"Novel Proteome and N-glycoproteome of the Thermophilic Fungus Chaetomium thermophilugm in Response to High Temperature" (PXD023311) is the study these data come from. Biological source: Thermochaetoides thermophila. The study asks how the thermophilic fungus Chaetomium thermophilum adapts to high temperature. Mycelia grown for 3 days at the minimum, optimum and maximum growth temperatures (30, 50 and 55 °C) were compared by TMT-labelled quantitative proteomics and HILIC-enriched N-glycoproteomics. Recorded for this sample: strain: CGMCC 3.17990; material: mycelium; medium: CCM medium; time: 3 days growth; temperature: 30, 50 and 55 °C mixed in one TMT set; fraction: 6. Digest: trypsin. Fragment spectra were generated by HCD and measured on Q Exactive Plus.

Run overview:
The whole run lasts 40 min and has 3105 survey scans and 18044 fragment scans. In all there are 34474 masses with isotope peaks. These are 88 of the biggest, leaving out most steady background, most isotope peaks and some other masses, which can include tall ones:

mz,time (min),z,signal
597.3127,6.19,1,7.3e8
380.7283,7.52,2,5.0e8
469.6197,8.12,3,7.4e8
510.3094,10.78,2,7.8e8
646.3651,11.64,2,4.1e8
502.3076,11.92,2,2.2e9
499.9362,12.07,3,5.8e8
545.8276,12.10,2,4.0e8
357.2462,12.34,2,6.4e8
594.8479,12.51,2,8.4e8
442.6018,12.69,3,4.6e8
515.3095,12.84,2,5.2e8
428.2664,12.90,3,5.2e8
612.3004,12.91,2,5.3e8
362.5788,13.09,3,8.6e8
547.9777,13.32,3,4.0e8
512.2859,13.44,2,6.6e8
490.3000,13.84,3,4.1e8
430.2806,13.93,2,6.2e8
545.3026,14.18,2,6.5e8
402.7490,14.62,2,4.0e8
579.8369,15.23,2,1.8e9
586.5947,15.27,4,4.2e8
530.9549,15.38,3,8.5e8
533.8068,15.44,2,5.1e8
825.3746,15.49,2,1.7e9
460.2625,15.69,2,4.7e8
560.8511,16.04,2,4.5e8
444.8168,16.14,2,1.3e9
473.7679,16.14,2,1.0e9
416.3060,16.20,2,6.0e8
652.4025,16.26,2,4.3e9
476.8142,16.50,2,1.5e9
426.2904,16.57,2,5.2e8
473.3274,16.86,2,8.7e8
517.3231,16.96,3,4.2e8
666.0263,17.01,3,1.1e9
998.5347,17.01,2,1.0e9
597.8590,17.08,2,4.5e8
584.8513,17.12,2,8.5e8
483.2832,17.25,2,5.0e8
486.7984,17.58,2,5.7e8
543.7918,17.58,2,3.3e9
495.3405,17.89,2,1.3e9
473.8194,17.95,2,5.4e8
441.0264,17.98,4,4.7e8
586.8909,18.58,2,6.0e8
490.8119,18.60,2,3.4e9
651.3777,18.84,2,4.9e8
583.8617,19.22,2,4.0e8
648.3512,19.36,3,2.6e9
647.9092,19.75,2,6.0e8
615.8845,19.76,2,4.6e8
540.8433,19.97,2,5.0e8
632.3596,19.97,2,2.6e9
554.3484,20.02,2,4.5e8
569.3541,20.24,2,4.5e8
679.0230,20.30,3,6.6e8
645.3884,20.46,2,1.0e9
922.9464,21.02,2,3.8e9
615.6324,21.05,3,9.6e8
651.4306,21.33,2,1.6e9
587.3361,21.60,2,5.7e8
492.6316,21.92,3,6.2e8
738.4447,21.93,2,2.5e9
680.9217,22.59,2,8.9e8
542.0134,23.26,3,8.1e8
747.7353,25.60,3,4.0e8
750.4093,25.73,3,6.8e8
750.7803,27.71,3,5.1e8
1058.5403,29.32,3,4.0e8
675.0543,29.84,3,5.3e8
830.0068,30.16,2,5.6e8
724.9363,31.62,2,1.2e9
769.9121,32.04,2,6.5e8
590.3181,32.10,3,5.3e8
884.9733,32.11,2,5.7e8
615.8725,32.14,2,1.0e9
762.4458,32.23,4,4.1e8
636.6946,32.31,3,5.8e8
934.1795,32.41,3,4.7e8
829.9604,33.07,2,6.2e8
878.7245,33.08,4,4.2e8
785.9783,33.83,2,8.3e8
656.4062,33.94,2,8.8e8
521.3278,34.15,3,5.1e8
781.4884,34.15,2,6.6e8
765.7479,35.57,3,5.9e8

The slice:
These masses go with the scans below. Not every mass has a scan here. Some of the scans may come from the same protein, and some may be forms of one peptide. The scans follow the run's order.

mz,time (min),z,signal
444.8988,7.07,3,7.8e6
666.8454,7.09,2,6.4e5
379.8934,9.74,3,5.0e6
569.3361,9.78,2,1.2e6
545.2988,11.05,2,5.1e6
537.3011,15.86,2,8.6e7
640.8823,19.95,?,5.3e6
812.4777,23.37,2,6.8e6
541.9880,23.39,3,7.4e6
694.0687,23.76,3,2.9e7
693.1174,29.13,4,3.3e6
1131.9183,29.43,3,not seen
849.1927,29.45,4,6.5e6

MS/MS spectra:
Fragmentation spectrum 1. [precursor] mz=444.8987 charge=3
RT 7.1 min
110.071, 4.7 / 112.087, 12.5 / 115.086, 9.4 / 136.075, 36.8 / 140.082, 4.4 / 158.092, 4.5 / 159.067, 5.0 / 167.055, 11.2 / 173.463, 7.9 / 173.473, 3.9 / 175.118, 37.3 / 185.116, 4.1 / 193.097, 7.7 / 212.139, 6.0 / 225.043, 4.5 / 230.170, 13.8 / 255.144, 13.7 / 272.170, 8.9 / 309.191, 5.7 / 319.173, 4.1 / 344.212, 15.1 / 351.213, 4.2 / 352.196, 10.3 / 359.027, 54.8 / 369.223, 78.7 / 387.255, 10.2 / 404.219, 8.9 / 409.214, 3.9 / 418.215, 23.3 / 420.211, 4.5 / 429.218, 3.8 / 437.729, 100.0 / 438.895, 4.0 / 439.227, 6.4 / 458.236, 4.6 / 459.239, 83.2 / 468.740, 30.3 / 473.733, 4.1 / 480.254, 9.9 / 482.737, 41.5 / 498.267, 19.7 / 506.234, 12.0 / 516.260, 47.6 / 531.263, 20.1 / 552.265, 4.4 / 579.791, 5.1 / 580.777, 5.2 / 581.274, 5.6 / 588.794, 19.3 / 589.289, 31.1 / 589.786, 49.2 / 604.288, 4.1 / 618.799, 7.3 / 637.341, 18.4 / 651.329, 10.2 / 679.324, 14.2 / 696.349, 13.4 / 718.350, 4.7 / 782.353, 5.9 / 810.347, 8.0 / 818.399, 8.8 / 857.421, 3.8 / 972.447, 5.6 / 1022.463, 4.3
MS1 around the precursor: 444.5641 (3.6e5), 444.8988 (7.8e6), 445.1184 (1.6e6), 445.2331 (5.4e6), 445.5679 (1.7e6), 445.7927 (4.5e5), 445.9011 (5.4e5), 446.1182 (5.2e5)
Candidate: [+229.1629]-NDGYREPPR
Chance of being right: 99%
From: RRM domain-containing protein (CTHT_0055330, G0SBZ4, Chaetomium thermophilum)
Interpreted peaks:
- 112.087: immonium R-NH3
- 136.075: immonium Y
- 158.092: y1-NH3
- 175.118: y1
- 185.116: y3 2+
- 230.170: cleaved tag
- 255.144: y2-NH3
- 272.170: y2
- 319.173: y5-NH3 2+
- 344.212: b1
- 351.213: y3-H2O
- 352.196: y3-NH3
- 369.223: y3
- 409.214: y6 2+
- 418.215: b5 2+
- 429.218: y7-NH3 2+
- 437.729: y7 2+
- 438.895: precursor-H2O 3+
- 439.227: precursor-NH3 3+
- 459.239: b2
- 473.733: b6-H2O 2+
- 480.254: y4-H2O
- 482.737: b6 2+
- 498.267: y4
- 506.234: int. GYRE
- 516.260: b3
- 531.263: b7 2+
- 579.791: b8 2+
- 637.341: y5-NH3
- 651.329: a4
- 679.324: b4
- 818.399: b5-NH3
- 857.421: y7-NH3
- 972.447: y8-NH3

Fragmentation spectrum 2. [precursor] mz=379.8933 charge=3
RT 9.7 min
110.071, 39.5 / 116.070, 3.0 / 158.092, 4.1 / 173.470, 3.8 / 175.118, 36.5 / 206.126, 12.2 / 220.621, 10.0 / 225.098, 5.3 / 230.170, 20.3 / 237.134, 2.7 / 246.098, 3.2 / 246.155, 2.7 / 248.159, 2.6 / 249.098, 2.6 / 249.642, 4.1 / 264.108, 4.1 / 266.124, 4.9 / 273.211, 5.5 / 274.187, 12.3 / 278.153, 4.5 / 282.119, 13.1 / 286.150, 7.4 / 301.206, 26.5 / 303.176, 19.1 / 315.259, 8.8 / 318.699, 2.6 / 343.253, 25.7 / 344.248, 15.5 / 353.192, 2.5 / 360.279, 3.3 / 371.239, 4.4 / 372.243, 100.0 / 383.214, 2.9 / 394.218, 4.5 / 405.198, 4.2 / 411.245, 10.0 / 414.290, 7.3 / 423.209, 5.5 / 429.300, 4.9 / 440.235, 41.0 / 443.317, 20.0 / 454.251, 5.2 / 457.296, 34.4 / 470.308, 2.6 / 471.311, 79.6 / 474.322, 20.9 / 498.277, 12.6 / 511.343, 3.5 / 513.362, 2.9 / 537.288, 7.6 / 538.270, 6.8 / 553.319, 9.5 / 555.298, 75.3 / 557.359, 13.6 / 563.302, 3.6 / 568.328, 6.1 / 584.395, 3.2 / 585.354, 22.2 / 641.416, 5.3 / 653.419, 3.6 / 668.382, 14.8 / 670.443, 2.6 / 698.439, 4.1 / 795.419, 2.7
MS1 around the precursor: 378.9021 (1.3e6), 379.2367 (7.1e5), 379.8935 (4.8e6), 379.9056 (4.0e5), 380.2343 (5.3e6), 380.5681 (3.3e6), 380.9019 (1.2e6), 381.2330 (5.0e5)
Candidate: [+229.1629]-LNQLHQR
Chance of being right: 99%
From: Ubiquitin-like domain-containing protein (CTHT_0068080, G0SGZ2, Chaetomium thermophilum)
Interpreted peaks:
- 110.071: immonium H
- 158.092: y1-NH3
- 175.118: y1
- 220.621: y3 2+
- 230.170: cleaved tag
- 286.150: y2-NH3
- 303.176: y2
- 315.259: a1
- 343.253: b1
- 423.209: y3-NH3
- 429.300: a2
- 440.235: y3
- 457.296: b2
- 553.319: y4
- 557.359: a3
- 568.328: b3-NH3
- 585.354: b3
- 670.443: a4
- 698.439: b4
- 795.419: y6

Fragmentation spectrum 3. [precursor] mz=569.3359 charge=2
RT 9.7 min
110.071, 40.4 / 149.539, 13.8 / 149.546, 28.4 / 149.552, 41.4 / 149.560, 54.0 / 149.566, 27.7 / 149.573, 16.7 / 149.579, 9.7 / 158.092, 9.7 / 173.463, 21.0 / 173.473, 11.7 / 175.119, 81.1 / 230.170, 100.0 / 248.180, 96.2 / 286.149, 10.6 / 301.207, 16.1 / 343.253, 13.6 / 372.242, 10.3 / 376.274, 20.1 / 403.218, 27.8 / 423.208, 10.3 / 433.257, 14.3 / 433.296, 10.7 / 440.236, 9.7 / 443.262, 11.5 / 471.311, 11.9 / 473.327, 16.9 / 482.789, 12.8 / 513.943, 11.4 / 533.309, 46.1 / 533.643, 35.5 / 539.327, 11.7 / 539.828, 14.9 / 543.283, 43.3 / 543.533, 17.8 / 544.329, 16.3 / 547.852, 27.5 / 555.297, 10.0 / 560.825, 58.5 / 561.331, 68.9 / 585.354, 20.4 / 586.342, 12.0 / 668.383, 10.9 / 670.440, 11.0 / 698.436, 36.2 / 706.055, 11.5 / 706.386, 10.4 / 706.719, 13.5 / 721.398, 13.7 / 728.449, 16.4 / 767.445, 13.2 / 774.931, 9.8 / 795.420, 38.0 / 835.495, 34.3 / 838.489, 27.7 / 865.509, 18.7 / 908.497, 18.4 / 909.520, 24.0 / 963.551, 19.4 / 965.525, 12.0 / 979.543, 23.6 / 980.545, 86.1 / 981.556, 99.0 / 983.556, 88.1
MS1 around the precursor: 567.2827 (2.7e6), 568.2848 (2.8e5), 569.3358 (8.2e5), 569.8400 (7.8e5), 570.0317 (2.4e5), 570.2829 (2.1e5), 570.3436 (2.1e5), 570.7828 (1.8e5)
Same neutral mass as scan 2, at another charge and at about the same time. Shared peaks include that scan's b1, b3, b4, y1, y3 and y6.
Candidate: [+229.1629]-LNQLHQR
Chance of being right: 95%
From: Ubiquitin-like domain-containing protein (CTHT_0068080, G0SGZ2, Chaetomium thermophilum)
Interpreted peaks:
- 110.071: immonium H
- 158.092: y1-NH3
- 175.119: y1
- 230.170: cleaved tag
- 286.149: y2-NH3
- 343.253: b1
- 423.208: y3-NH3
- 440.236: y3
- 560.825: precursor-NH3 2+
- 561.331: precursor-NH3 2+ M+1
- 585.354: b3
- 670.440: a4
- 698.436: b4
- 795.420: y6
- 835.495: b5
- 963.551: b6

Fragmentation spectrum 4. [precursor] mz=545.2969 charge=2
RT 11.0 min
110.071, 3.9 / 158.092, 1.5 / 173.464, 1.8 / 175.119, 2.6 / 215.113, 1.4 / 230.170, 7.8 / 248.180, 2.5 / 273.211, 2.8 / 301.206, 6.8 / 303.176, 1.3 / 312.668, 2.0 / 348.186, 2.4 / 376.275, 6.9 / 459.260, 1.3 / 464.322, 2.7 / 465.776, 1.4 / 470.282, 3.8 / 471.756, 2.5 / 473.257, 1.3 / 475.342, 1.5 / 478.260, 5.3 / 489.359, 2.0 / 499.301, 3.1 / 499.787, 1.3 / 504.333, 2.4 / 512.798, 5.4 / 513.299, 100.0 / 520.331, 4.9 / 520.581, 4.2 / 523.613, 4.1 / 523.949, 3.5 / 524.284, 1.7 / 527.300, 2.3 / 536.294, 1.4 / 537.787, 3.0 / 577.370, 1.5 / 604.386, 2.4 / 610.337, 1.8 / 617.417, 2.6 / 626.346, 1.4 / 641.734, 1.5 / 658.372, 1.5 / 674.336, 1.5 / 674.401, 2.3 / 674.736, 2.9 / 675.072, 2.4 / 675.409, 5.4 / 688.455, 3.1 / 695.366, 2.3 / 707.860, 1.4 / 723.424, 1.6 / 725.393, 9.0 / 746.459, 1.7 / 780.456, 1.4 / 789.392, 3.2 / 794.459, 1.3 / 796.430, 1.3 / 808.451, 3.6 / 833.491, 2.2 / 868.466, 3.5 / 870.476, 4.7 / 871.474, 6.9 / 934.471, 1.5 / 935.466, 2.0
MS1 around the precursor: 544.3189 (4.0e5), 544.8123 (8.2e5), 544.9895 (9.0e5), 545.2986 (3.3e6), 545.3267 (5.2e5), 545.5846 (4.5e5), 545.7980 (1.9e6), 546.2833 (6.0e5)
Candidate: [+229.1629]-APEM[+15.9949]LAGR
Chance of being right: 90%
From: Putative bifunctional purine biosynthesis protein (CTHT_0057880, G0SCN7, Chaetomium thermophilum)
Interpreted peaks:
- 158.092: y1-NH3
- 175.119: y1
- 215.113: y2-NH3
- 230.170: cleaved tag
- 273.211: a1
- 301.206: b1
- 303.176: y3
- 499.301: y5-CH4SO
- 513.299: precursor-CH4SO 2+
- 527.300: b3
- 536.294: precursor-H2O 2+
- 610.337: b4-CH4SO
- 674.336: b4
- 723.424: b5-CH4SO
- 725.393: y7-CH4SO
- 789.392: y7
- 794.459: b6-CH4SO
Another precursor seems to contribute: [+229.1629]-EHQALHALQK[+229.1629] (3+, m/z 544.99): y1 376.275, y2 504.333, y3 617.417, y4 688.455, b4 695.366, b5 808.451

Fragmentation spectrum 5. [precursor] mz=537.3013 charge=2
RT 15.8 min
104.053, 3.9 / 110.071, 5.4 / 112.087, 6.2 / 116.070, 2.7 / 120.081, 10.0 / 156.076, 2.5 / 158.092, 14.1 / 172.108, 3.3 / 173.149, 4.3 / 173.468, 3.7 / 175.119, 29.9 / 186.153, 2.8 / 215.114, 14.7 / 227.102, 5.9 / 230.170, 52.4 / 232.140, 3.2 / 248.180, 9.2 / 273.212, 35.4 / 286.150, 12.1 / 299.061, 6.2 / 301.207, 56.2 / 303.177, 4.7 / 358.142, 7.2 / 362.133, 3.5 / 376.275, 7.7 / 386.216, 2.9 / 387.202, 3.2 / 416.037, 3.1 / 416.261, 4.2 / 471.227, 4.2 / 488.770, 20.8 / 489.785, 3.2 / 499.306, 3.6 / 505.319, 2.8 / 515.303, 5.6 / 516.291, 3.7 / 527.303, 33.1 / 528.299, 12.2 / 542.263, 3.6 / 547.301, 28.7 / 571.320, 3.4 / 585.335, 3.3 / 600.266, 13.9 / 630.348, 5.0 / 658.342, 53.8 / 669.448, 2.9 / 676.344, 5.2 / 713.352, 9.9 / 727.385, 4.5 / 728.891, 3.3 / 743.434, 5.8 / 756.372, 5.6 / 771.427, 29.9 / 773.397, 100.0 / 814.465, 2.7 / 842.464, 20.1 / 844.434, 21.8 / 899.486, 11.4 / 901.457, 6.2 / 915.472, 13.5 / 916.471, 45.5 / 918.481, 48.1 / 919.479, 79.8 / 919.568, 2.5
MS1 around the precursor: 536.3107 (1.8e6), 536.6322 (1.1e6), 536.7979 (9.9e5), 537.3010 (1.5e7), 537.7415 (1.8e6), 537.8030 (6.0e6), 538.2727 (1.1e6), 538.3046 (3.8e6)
Against scan 4, this peptide measures about 15.99 Da lighter. Recurring here: that scan's b1, b3, y1 and y3. Moved by the same mass: scan 4's b4 to 658.342, y7 to 773.397.
Candidate: [+229.1629]-APEMLAGR
Chance of being right: 99%
From: Putative bifunctional purine biosynthesis protein (CTHT_0057880, G0SCN7, Chaetomium thermophilum)
Interpreted peaks:
- 104.053: immonium M
- 112.087: immonium R-NH3
- 158.092: y1-NH3
- 175.119: y1
- 215.114: y2-NH3
- 227.102: int. PE
- 230.170: cleaved tag
- 232.140: y2
- 273.212: a1
- 286.150: y3-NH3
- 301.207: b1
- 303.177: y3
- 358.142: int. PEM
- 387.202: y7 2+
- 416.261: y4
- 471.227: int. PEML
- 499.306: a3
- 527.303: b3
- 528.299: precursor-H2O 2+
- 542.263: int. PEMLA
- 547.301: y5
- 630.348: a4
- 658.342: b4
- 676.344: y6
- 743.434: a5
- 756.372: y7-NH3
- 771.427: b5
- 773.397: y7
- 814.465: a6
- 842.464: b6
- 899.486: b7

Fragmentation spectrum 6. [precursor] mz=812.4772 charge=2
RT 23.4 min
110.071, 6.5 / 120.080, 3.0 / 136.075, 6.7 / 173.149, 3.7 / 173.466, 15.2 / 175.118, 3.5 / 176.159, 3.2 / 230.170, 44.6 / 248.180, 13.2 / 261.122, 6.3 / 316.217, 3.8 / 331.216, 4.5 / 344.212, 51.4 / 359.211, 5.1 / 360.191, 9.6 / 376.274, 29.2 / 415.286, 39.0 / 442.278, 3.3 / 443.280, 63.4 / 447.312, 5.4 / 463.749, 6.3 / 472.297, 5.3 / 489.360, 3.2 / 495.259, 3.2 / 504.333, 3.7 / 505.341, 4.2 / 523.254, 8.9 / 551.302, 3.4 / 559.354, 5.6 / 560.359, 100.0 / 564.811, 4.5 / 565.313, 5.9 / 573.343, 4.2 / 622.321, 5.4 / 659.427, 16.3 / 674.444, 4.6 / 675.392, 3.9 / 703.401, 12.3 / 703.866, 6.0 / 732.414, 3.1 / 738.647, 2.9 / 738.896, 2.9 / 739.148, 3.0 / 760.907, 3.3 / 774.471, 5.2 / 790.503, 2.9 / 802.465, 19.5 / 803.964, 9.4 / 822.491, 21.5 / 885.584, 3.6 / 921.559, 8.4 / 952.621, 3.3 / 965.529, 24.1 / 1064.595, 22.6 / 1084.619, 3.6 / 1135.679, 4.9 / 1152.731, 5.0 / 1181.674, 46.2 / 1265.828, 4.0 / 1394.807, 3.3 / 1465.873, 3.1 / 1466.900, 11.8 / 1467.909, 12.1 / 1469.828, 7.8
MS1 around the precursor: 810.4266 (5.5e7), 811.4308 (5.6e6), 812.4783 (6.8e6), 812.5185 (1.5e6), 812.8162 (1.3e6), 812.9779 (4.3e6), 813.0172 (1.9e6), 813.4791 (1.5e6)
Candidate: [+229.1629]-NVPYVYVPSK[+229.1629]
Chance of being right: 99%
From: H/ACA ribonucleoprotein complex subunit 2 (CTHT_0066810, G0SGM0, Chaetomium thermophilum)
Interpreted peaks:
- 136.075: immonium Y
- 230.170: cleaved tag
- 261.122: int. PY
- 316.217: a1
- 344.212: b1
- 360.191: int. VPY
- 376.274: y1
- 415.286: a2
- 443.280: b2
- 523.254: int. PYVY
- 560.359: y3
- 622.321: int. PYVYV
- 659.427: y4
- 703.401: b4
- 774.471: a5
- 802.465: b5
- 803.964: precursor-NH3 2+
- 822.491: y5
- 921.559: y6
- 965.529: b6
- 1064.595: b7
- 1084.619: y7
- 1181.674: y8

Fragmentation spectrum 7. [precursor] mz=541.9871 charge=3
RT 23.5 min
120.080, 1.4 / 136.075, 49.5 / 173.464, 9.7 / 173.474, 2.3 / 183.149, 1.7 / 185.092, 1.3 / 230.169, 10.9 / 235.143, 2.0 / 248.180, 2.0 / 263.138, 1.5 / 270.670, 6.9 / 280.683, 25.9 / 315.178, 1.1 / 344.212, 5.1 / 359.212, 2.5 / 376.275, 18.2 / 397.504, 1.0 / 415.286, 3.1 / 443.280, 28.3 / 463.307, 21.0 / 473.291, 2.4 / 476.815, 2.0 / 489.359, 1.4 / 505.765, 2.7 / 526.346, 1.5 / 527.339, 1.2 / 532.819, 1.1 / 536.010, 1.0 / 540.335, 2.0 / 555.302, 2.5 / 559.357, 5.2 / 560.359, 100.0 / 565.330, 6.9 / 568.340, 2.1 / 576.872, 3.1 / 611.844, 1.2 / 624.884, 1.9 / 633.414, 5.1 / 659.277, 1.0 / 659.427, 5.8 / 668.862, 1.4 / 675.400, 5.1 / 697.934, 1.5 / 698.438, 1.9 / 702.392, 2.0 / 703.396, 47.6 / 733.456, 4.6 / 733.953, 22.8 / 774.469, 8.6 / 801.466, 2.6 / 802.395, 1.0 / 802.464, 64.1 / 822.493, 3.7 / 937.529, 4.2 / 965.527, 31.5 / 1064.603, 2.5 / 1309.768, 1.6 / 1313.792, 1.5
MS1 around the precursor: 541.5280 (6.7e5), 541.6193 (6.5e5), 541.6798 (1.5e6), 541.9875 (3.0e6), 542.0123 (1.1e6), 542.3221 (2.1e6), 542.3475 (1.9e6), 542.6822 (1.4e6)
The same neutral mass as scan 6, at another charge and at about the same time. The peaks in common include that scan's b4, b5, b6, b7, y1, y3, y4 and y5.
Candidate: [+229.1629]-NVPYVYVPSK[+229.1629]
Chance of being right: 99%
From: H/ACA ribonucleoprotein complex subunit 2 (CTHT_0066810, G0SGM0, Chaetomium thermophilum)
Interpreted peaks:
- 136.075: immonium Y
- 185.092: int. PS
- 230.169: cleaved tag
- 235.143: int. YV-CO
- 263.138: int. YV
- 280.683: y3 2+
- 344.212: b1
- 376.275: y1
- 415.286: a2
- 443.280: b2
- 463.307: y2
- 540.335: b3
- 560.359: y3
- 659.427: y4
- 675.400: a4
- 703.396: b4
- 774.469: a5
- 802.464: b5
- 822.493: y5
- 937.529: a6
- 965.527: b6
- 1064.603: b7

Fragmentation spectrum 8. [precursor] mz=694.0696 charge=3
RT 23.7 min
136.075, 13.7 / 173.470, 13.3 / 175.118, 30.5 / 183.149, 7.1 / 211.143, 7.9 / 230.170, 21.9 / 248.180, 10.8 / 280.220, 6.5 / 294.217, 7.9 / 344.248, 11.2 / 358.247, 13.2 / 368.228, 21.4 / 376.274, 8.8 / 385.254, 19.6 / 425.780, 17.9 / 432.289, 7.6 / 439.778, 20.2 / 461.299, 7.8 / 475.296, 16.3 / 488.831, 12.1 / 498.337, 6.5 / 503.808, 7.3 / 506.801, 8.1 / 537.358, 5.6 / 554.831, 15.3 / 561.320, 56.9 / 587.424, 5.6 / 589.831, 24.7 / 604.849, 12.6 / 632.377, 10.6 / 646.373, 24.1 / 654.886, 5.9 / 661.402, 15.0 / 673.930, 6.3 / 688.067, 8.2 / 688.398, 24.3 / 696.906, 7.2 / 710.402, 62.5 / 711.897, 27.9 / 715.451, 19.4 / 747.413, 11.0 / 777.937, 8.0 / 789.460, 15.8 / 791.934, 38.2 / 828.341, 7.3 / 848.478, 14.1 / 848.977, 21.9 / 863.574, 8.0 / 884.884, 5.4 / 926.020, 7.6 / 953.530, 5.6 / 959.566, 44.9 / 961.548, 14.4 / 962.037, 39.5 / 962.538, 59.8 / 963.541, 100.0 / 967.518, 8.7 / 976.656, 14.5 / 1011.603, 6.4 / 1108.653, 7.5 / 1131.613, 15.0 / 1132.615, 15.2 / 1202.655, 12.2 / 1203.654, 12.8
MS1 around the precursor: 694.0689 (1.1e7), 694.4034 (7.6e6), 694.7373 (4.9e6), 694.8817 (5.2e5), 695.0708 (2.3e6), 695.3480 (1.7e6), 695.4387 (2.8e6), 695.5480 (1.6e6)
Candidate: [+229.1629]-K[+229.1629]QYAGDGLQYLPLR
Chance of being right: 99%
From: Putative bifunctional purine biosynthesis protein (CTHT_0057880, G0SCN7, Chaetomium thermophilum)
Interpreted peaks:
- 136.075: immonium Y
- 175.118: y1
- 183.149: int. LP-CO
- 211.143: int. LP
- 230.170: cleaved tag
- 294.217: b1 2+
- 358.247: b2 2+
- 368.228: y3-NH3
- 385.254: y3
- 439.778: b3 2+
- 475.296: b4 2+
- 498.337: y4
- 503.808: b5 2+
- 561.320: b6 2+
- 587.424: b1
- 589.831: b7 2+
- 646.373: b8 2+
- 661.402: y5
- 688.067: precursor-H2O 3+
- 688.398: precursor-NH3 3+
- 710.402: b9 2+
- 789.460: y6
- 791.934: b10 2+
- 848.478: b11 2+
- 848.977: b11 2+ M+1
- 959.566: y8
- 1131.613: y10
- 1132.615: y10 M+1
- 1202.655: y11
- 1203.654: y11 M+1

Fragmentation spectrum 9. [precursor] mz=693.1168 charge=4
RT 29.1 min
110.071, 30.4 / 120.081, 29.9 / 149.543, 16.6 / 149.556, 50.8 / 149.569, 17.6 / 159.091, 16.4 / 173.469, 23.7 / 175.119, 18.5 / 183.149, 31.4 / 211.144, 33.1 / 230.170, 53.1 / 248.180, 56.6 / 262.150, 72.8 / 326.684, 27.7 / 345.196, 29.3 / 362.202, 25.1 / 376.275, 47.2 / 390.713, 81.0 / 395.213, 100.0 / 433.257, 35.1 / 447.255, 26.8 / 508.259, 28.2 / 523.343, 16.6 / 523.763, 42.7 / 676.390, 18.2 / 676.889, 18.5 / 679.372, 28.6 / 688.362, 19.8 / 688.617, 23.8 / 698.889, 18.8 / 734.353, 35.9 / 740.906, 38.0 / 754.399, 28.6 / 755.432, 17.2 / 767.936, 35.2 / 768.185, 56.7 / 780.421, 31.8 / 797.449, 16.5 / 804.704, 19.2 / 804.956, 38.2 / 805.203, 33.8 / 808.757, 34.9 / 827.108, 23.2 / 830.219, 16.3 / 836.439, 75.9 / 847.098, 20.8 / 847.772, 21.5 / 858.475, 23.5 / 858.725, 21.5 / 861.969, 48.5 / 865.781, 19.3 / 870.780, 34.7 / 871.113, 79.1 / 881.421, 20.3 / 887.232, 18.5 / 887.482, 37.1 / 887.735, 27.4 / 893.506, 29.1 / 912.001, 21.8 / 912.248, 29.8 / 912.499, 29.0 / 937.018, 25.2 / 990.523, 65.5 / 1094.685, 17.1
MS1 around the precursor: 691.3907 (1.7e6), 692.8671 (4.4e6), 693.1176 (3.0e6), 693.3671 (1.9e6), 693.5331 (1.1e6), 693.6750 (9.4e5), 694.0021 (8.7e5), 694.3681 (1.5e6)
Candidate: [+229.1629]-DYPEFLK[+229.1629]ELEAGEIREESR as its M+1 isotope
Chance of being right: 99%
From: Putative bifunctional purine biosynthesis protein (CTHT_0057880, G0SCN7, Chaetomium thermophilum)
Interpreted peaks:
- 120.081: immonium F
- 175.119: y1
- 230.170: cleaved tag
- 262.150: y2
- 345.196: b1
- 395.213: y6 2+
- 508.259: b2
- 523.763: y9 2+
- 676.390: b7 2+
- 676.889: b7 2+ M+1
- 688.362: precursor-H2O 4+
- 688.617: precursor-H2O 4+ M+1
- 734.353: b4
- 740.906: b8 2+
- 754.399: y17 3+
- 797.449: b9 2+
- 808.757: y18 3+
- 836.439: b17 3+
- 861.969: b10 2+
- 881.421: b5
- 990.523: b13 2+

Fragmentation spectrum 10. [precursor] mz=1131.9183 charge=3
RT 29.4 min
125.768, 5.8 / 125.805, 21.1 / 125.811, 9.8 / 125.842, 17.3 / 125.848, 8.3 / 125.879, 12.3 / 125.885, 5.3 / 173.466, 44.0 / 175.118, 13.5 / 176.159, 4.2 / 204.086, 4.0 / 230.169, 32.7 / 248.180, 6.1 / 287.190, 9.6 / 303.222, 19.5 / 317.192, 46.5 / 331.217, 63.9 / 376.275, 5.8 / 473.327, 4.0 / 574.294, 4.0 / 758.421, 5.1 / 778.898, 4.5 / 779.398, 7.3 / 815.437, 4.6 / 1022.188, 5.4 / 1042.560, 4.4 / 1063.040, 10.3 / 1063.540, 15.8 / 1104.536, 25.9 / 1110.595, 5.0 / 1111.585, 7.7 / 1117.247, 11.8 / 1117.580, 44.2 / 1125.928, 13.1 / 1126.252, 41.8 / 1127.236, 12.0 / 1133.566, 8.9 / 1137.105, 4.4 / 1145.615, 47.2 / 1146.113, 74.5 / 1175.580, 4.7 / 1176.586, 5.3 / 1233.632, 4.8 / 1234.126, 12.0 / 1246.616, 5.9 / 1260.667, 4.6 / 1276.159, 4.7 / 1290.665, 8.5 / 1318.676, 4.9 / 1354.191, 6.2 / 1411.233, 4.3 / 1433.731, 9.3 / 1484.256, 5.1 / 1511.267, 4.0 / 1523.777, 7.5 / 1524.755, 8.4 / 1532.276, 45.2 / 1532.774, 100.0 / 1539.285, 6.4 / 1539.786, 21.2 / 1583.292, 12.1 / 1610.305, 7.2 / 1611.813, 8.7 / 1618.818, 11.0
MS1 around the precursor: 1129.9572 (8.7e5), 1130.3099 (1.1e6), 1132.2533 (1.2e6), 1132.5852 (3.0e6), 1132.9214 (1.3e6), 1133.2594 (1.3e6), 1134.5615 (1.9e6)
Candidate: [+229.1629]-TPTGTASSGDAAGPRPLSAAEVQNIIQAADAAR
Chance of being right: 90%
From: Ubiquitin-like domain-containing protein (CTHT_0068080, G0SGZ2, Chaetomium thermophilum)
Interpreted peaks:
- 175.118: y1
- 230.169: cleaved tag
- 303.222: a1
- 317.192: y3
- 331.217: b1
- 574.294: y6
- 758.421: b6
- 778.898: b15 2+
- 779.398: b15 2+ M+1
- 815.437: y8
- 1042.560: y10
- 1063.040: b21 2+
- 1063.540: b21 2+ M+1
- 1104.536: b10
- 1125.928: precursor-H2O 3+
- 1126.252: precursor-NH3 3+
- 1137.105: y23-NH3 2+
- 1145.615: y23 2+
- 1146.113: y23 2+ M+1
- 1175.580: b11
- 1176.586: b23 2+
- 1233.632: b24 2+
- 1234.126: b24 2+ M+1
- 1246.616: b12
- 1318.676: y27 2+
- 1354.191: y28 2+
- 1523.777: y15-NH3
- 1532.276: y32 2+
- 1532.774: y32 2+ M+1
- 1539.285: b30 2+
- 1539.786: b15-NH3
- 1610.305: b32 2+

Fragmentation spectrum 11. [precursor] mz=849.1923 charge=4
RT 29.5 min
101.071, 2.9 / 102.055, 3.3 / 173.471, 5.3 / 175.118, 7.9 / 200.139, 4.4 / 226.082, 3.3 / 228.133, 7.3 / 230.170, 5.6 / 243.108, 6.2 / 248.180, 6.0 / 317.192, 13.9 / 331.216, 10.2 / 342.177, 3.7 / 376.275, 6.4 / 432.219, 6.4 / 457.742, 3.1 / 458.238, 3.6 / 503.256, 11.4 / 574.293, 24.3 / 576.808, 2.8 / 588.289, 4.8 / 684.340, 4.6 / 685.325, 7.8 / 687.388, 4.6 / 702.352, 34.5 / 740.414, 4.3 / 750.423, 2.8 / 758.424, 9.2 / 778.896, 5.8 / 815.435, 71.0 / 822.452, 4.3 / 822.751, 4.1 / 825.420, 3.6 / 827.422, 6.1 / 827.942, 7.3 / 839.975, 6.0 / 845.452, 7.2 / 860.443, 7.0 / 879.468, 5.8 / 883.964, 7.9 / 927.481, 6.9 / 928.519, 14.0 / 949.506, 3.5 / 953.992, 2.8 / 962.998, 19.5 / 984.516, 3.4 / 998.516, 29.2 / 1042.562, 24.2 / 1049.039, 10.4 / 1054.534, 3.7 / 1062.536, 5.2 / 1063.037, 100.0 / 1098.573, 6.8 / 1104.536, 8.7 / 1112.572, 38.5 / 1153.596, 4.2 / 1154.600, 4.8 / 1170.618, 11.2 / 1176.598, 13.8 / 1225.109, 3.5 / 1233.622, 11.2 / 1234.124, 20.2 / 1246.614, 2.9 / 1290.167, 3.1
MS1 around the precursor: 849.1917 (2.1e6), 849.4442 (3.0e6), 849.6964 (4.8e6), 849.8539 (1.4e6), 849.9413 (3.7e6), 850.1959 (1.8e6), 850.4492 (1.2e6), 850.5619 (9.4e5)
The same neutral mass as scan 10, in a different charge state and at about the same time. Recurring here: scan 10's b21 2+, b23 2+, b24 2+, y1, y3, y6, y8 and y10.
Candidate: [+229.1629]-TPTGTASSGDAAGPRPLSAAEVQNIIQAADAAR
Chance of being right: 99%
From: Ubiquitin-like domain-containing protein (CTHT_0068080, G0SGZ2, Chaetomium thermophilum)
Interpreted peaks:
- 101.071: immonium Q
- 102.055: immonium E
- 175.118: y1
- 200.139: int. VQ-CO
- 228.133: int. VQ
- 230.170: cleaved tag
- 243.108: int. QN
- 317.192: y3
- 331.216: b1
- 342.177: int. VQN
- 432.219: y4
- 503.256: y5
- 574.293: y6
- 576.808: y11-H2O 2+
- 684.340: y7-H2O
- 685.325: y7-NH3
- 687.388: b5
- 702.352: y7
- 758.424: b6
- 778.896: b15 2+
- 815.435: y8
- 827.422: b16 2+
- 845.452: b7
- 883.964: b17 2+
- 927.481: b18 2+
- 928.519: y9
- 953.992: b19-H2O 2+
- 962.998: b19 2+
- 998.516: b20 2+
- 1042.562: y10
- 1054.534: b21-NH3 2+
- 1063.037: b21 2+
- 1104.536: b10
- 1112.572: b22 2+
- 1153.596: y11-NH3
- 1154.600: y11-NH3 M+1
- 1170.618: y11
- 1176.598: b23 2+
- 1225.109: b24-NH3 2+
- 1233.622: b24 2+
- 1234.124: b24 2+ M+1
- 1246.614: b12
- 1290.167: b25 2+

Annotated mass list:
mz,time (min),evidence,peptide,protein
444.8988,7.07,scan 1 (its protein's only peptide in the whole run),[+229.1629]-NDGYREPPR,RRM domain-containing protein (G0SBZ4) (rests on one peptide)
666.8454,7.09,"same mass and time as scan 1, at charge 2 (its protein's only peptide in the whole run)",[+229.1629]-NDGYREPPR,RRM domain-containing protein (G0SBZ4) (rests on one peptide)
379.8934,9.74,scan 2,[+229.1629]-LNQLHQR,Ubiquitin-like domain-containing protein (G0SGZ2)
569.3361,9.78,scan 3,[+229.1629]-LNQLHQR,Ubiquitin-like domain-containing protein (G0SGZ2)
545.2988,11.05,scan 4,[+229.1629]-APEM[+15.9949]LAGR,Putative bifunctional purine biosynthesis protein (G0SCN7)
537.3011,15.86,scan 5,[+229.1629]-APEMLAGR,Putative bifunctional purine biosynthesis protein (G0SCN7)
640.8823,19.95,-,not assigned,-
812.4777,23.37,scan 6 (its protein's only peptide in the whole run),[+229.1629]-NVPYVYVPSK[+229.1629],H/ACA ribonucleoprotein complex subunit 2 (G0SGM0) (rests on one peptide)
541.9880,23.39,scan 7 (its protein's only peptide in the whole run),[+229.1629]-NVPYVYVPSK[+229.1629],H/ACA ribonucleoprotein complex subunit 2 (G0SGM0) (rests on one peptide)
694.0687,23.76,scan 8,[+229.1629]-K[+229.1629]QYAGDGLQYLPLR,Putative bifunctional purine biosynthesis protein (G0SCN7)
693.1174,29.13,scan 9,[+229.1629]-DYPEFLK[+229.1629]ELEAGEIREESR as its M+1 isotope,Putative bifunctional purine biosynthesis protein (G0SCN7)
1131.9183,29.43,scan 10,[+229.1629]-TPTGTASSGDAAGPRPLSAAEVQNIIQAADAAR,Ubiquitin-like domain-containing protein (G0SGZ2)
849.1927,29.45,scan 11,[+229.1629]-TPTGTASSGDAAGPRPLSAAEVQNIIQAADAAR,Ubiquitin-like domain-containing protein (G0SGZ2)

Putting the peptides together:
- Scans 2, 3, 10 and 11: 2 peptides of Ubiquitin-like domain-containing protein (CTHT_0068080, G0SGZ2, Chaetomium thermophilum). These scans cover residues 196-202 and 290-322 of its 795 residues.
- Scans 4, 5, 8 and 9: 3 peptides of Putative bifunctional purine biosynthesis protein (CTHT_0057880, G0SCN7, Chaetomium thermophilum). These scans cover residues 57-64, 150-168 and 192-205 of its 593 residues.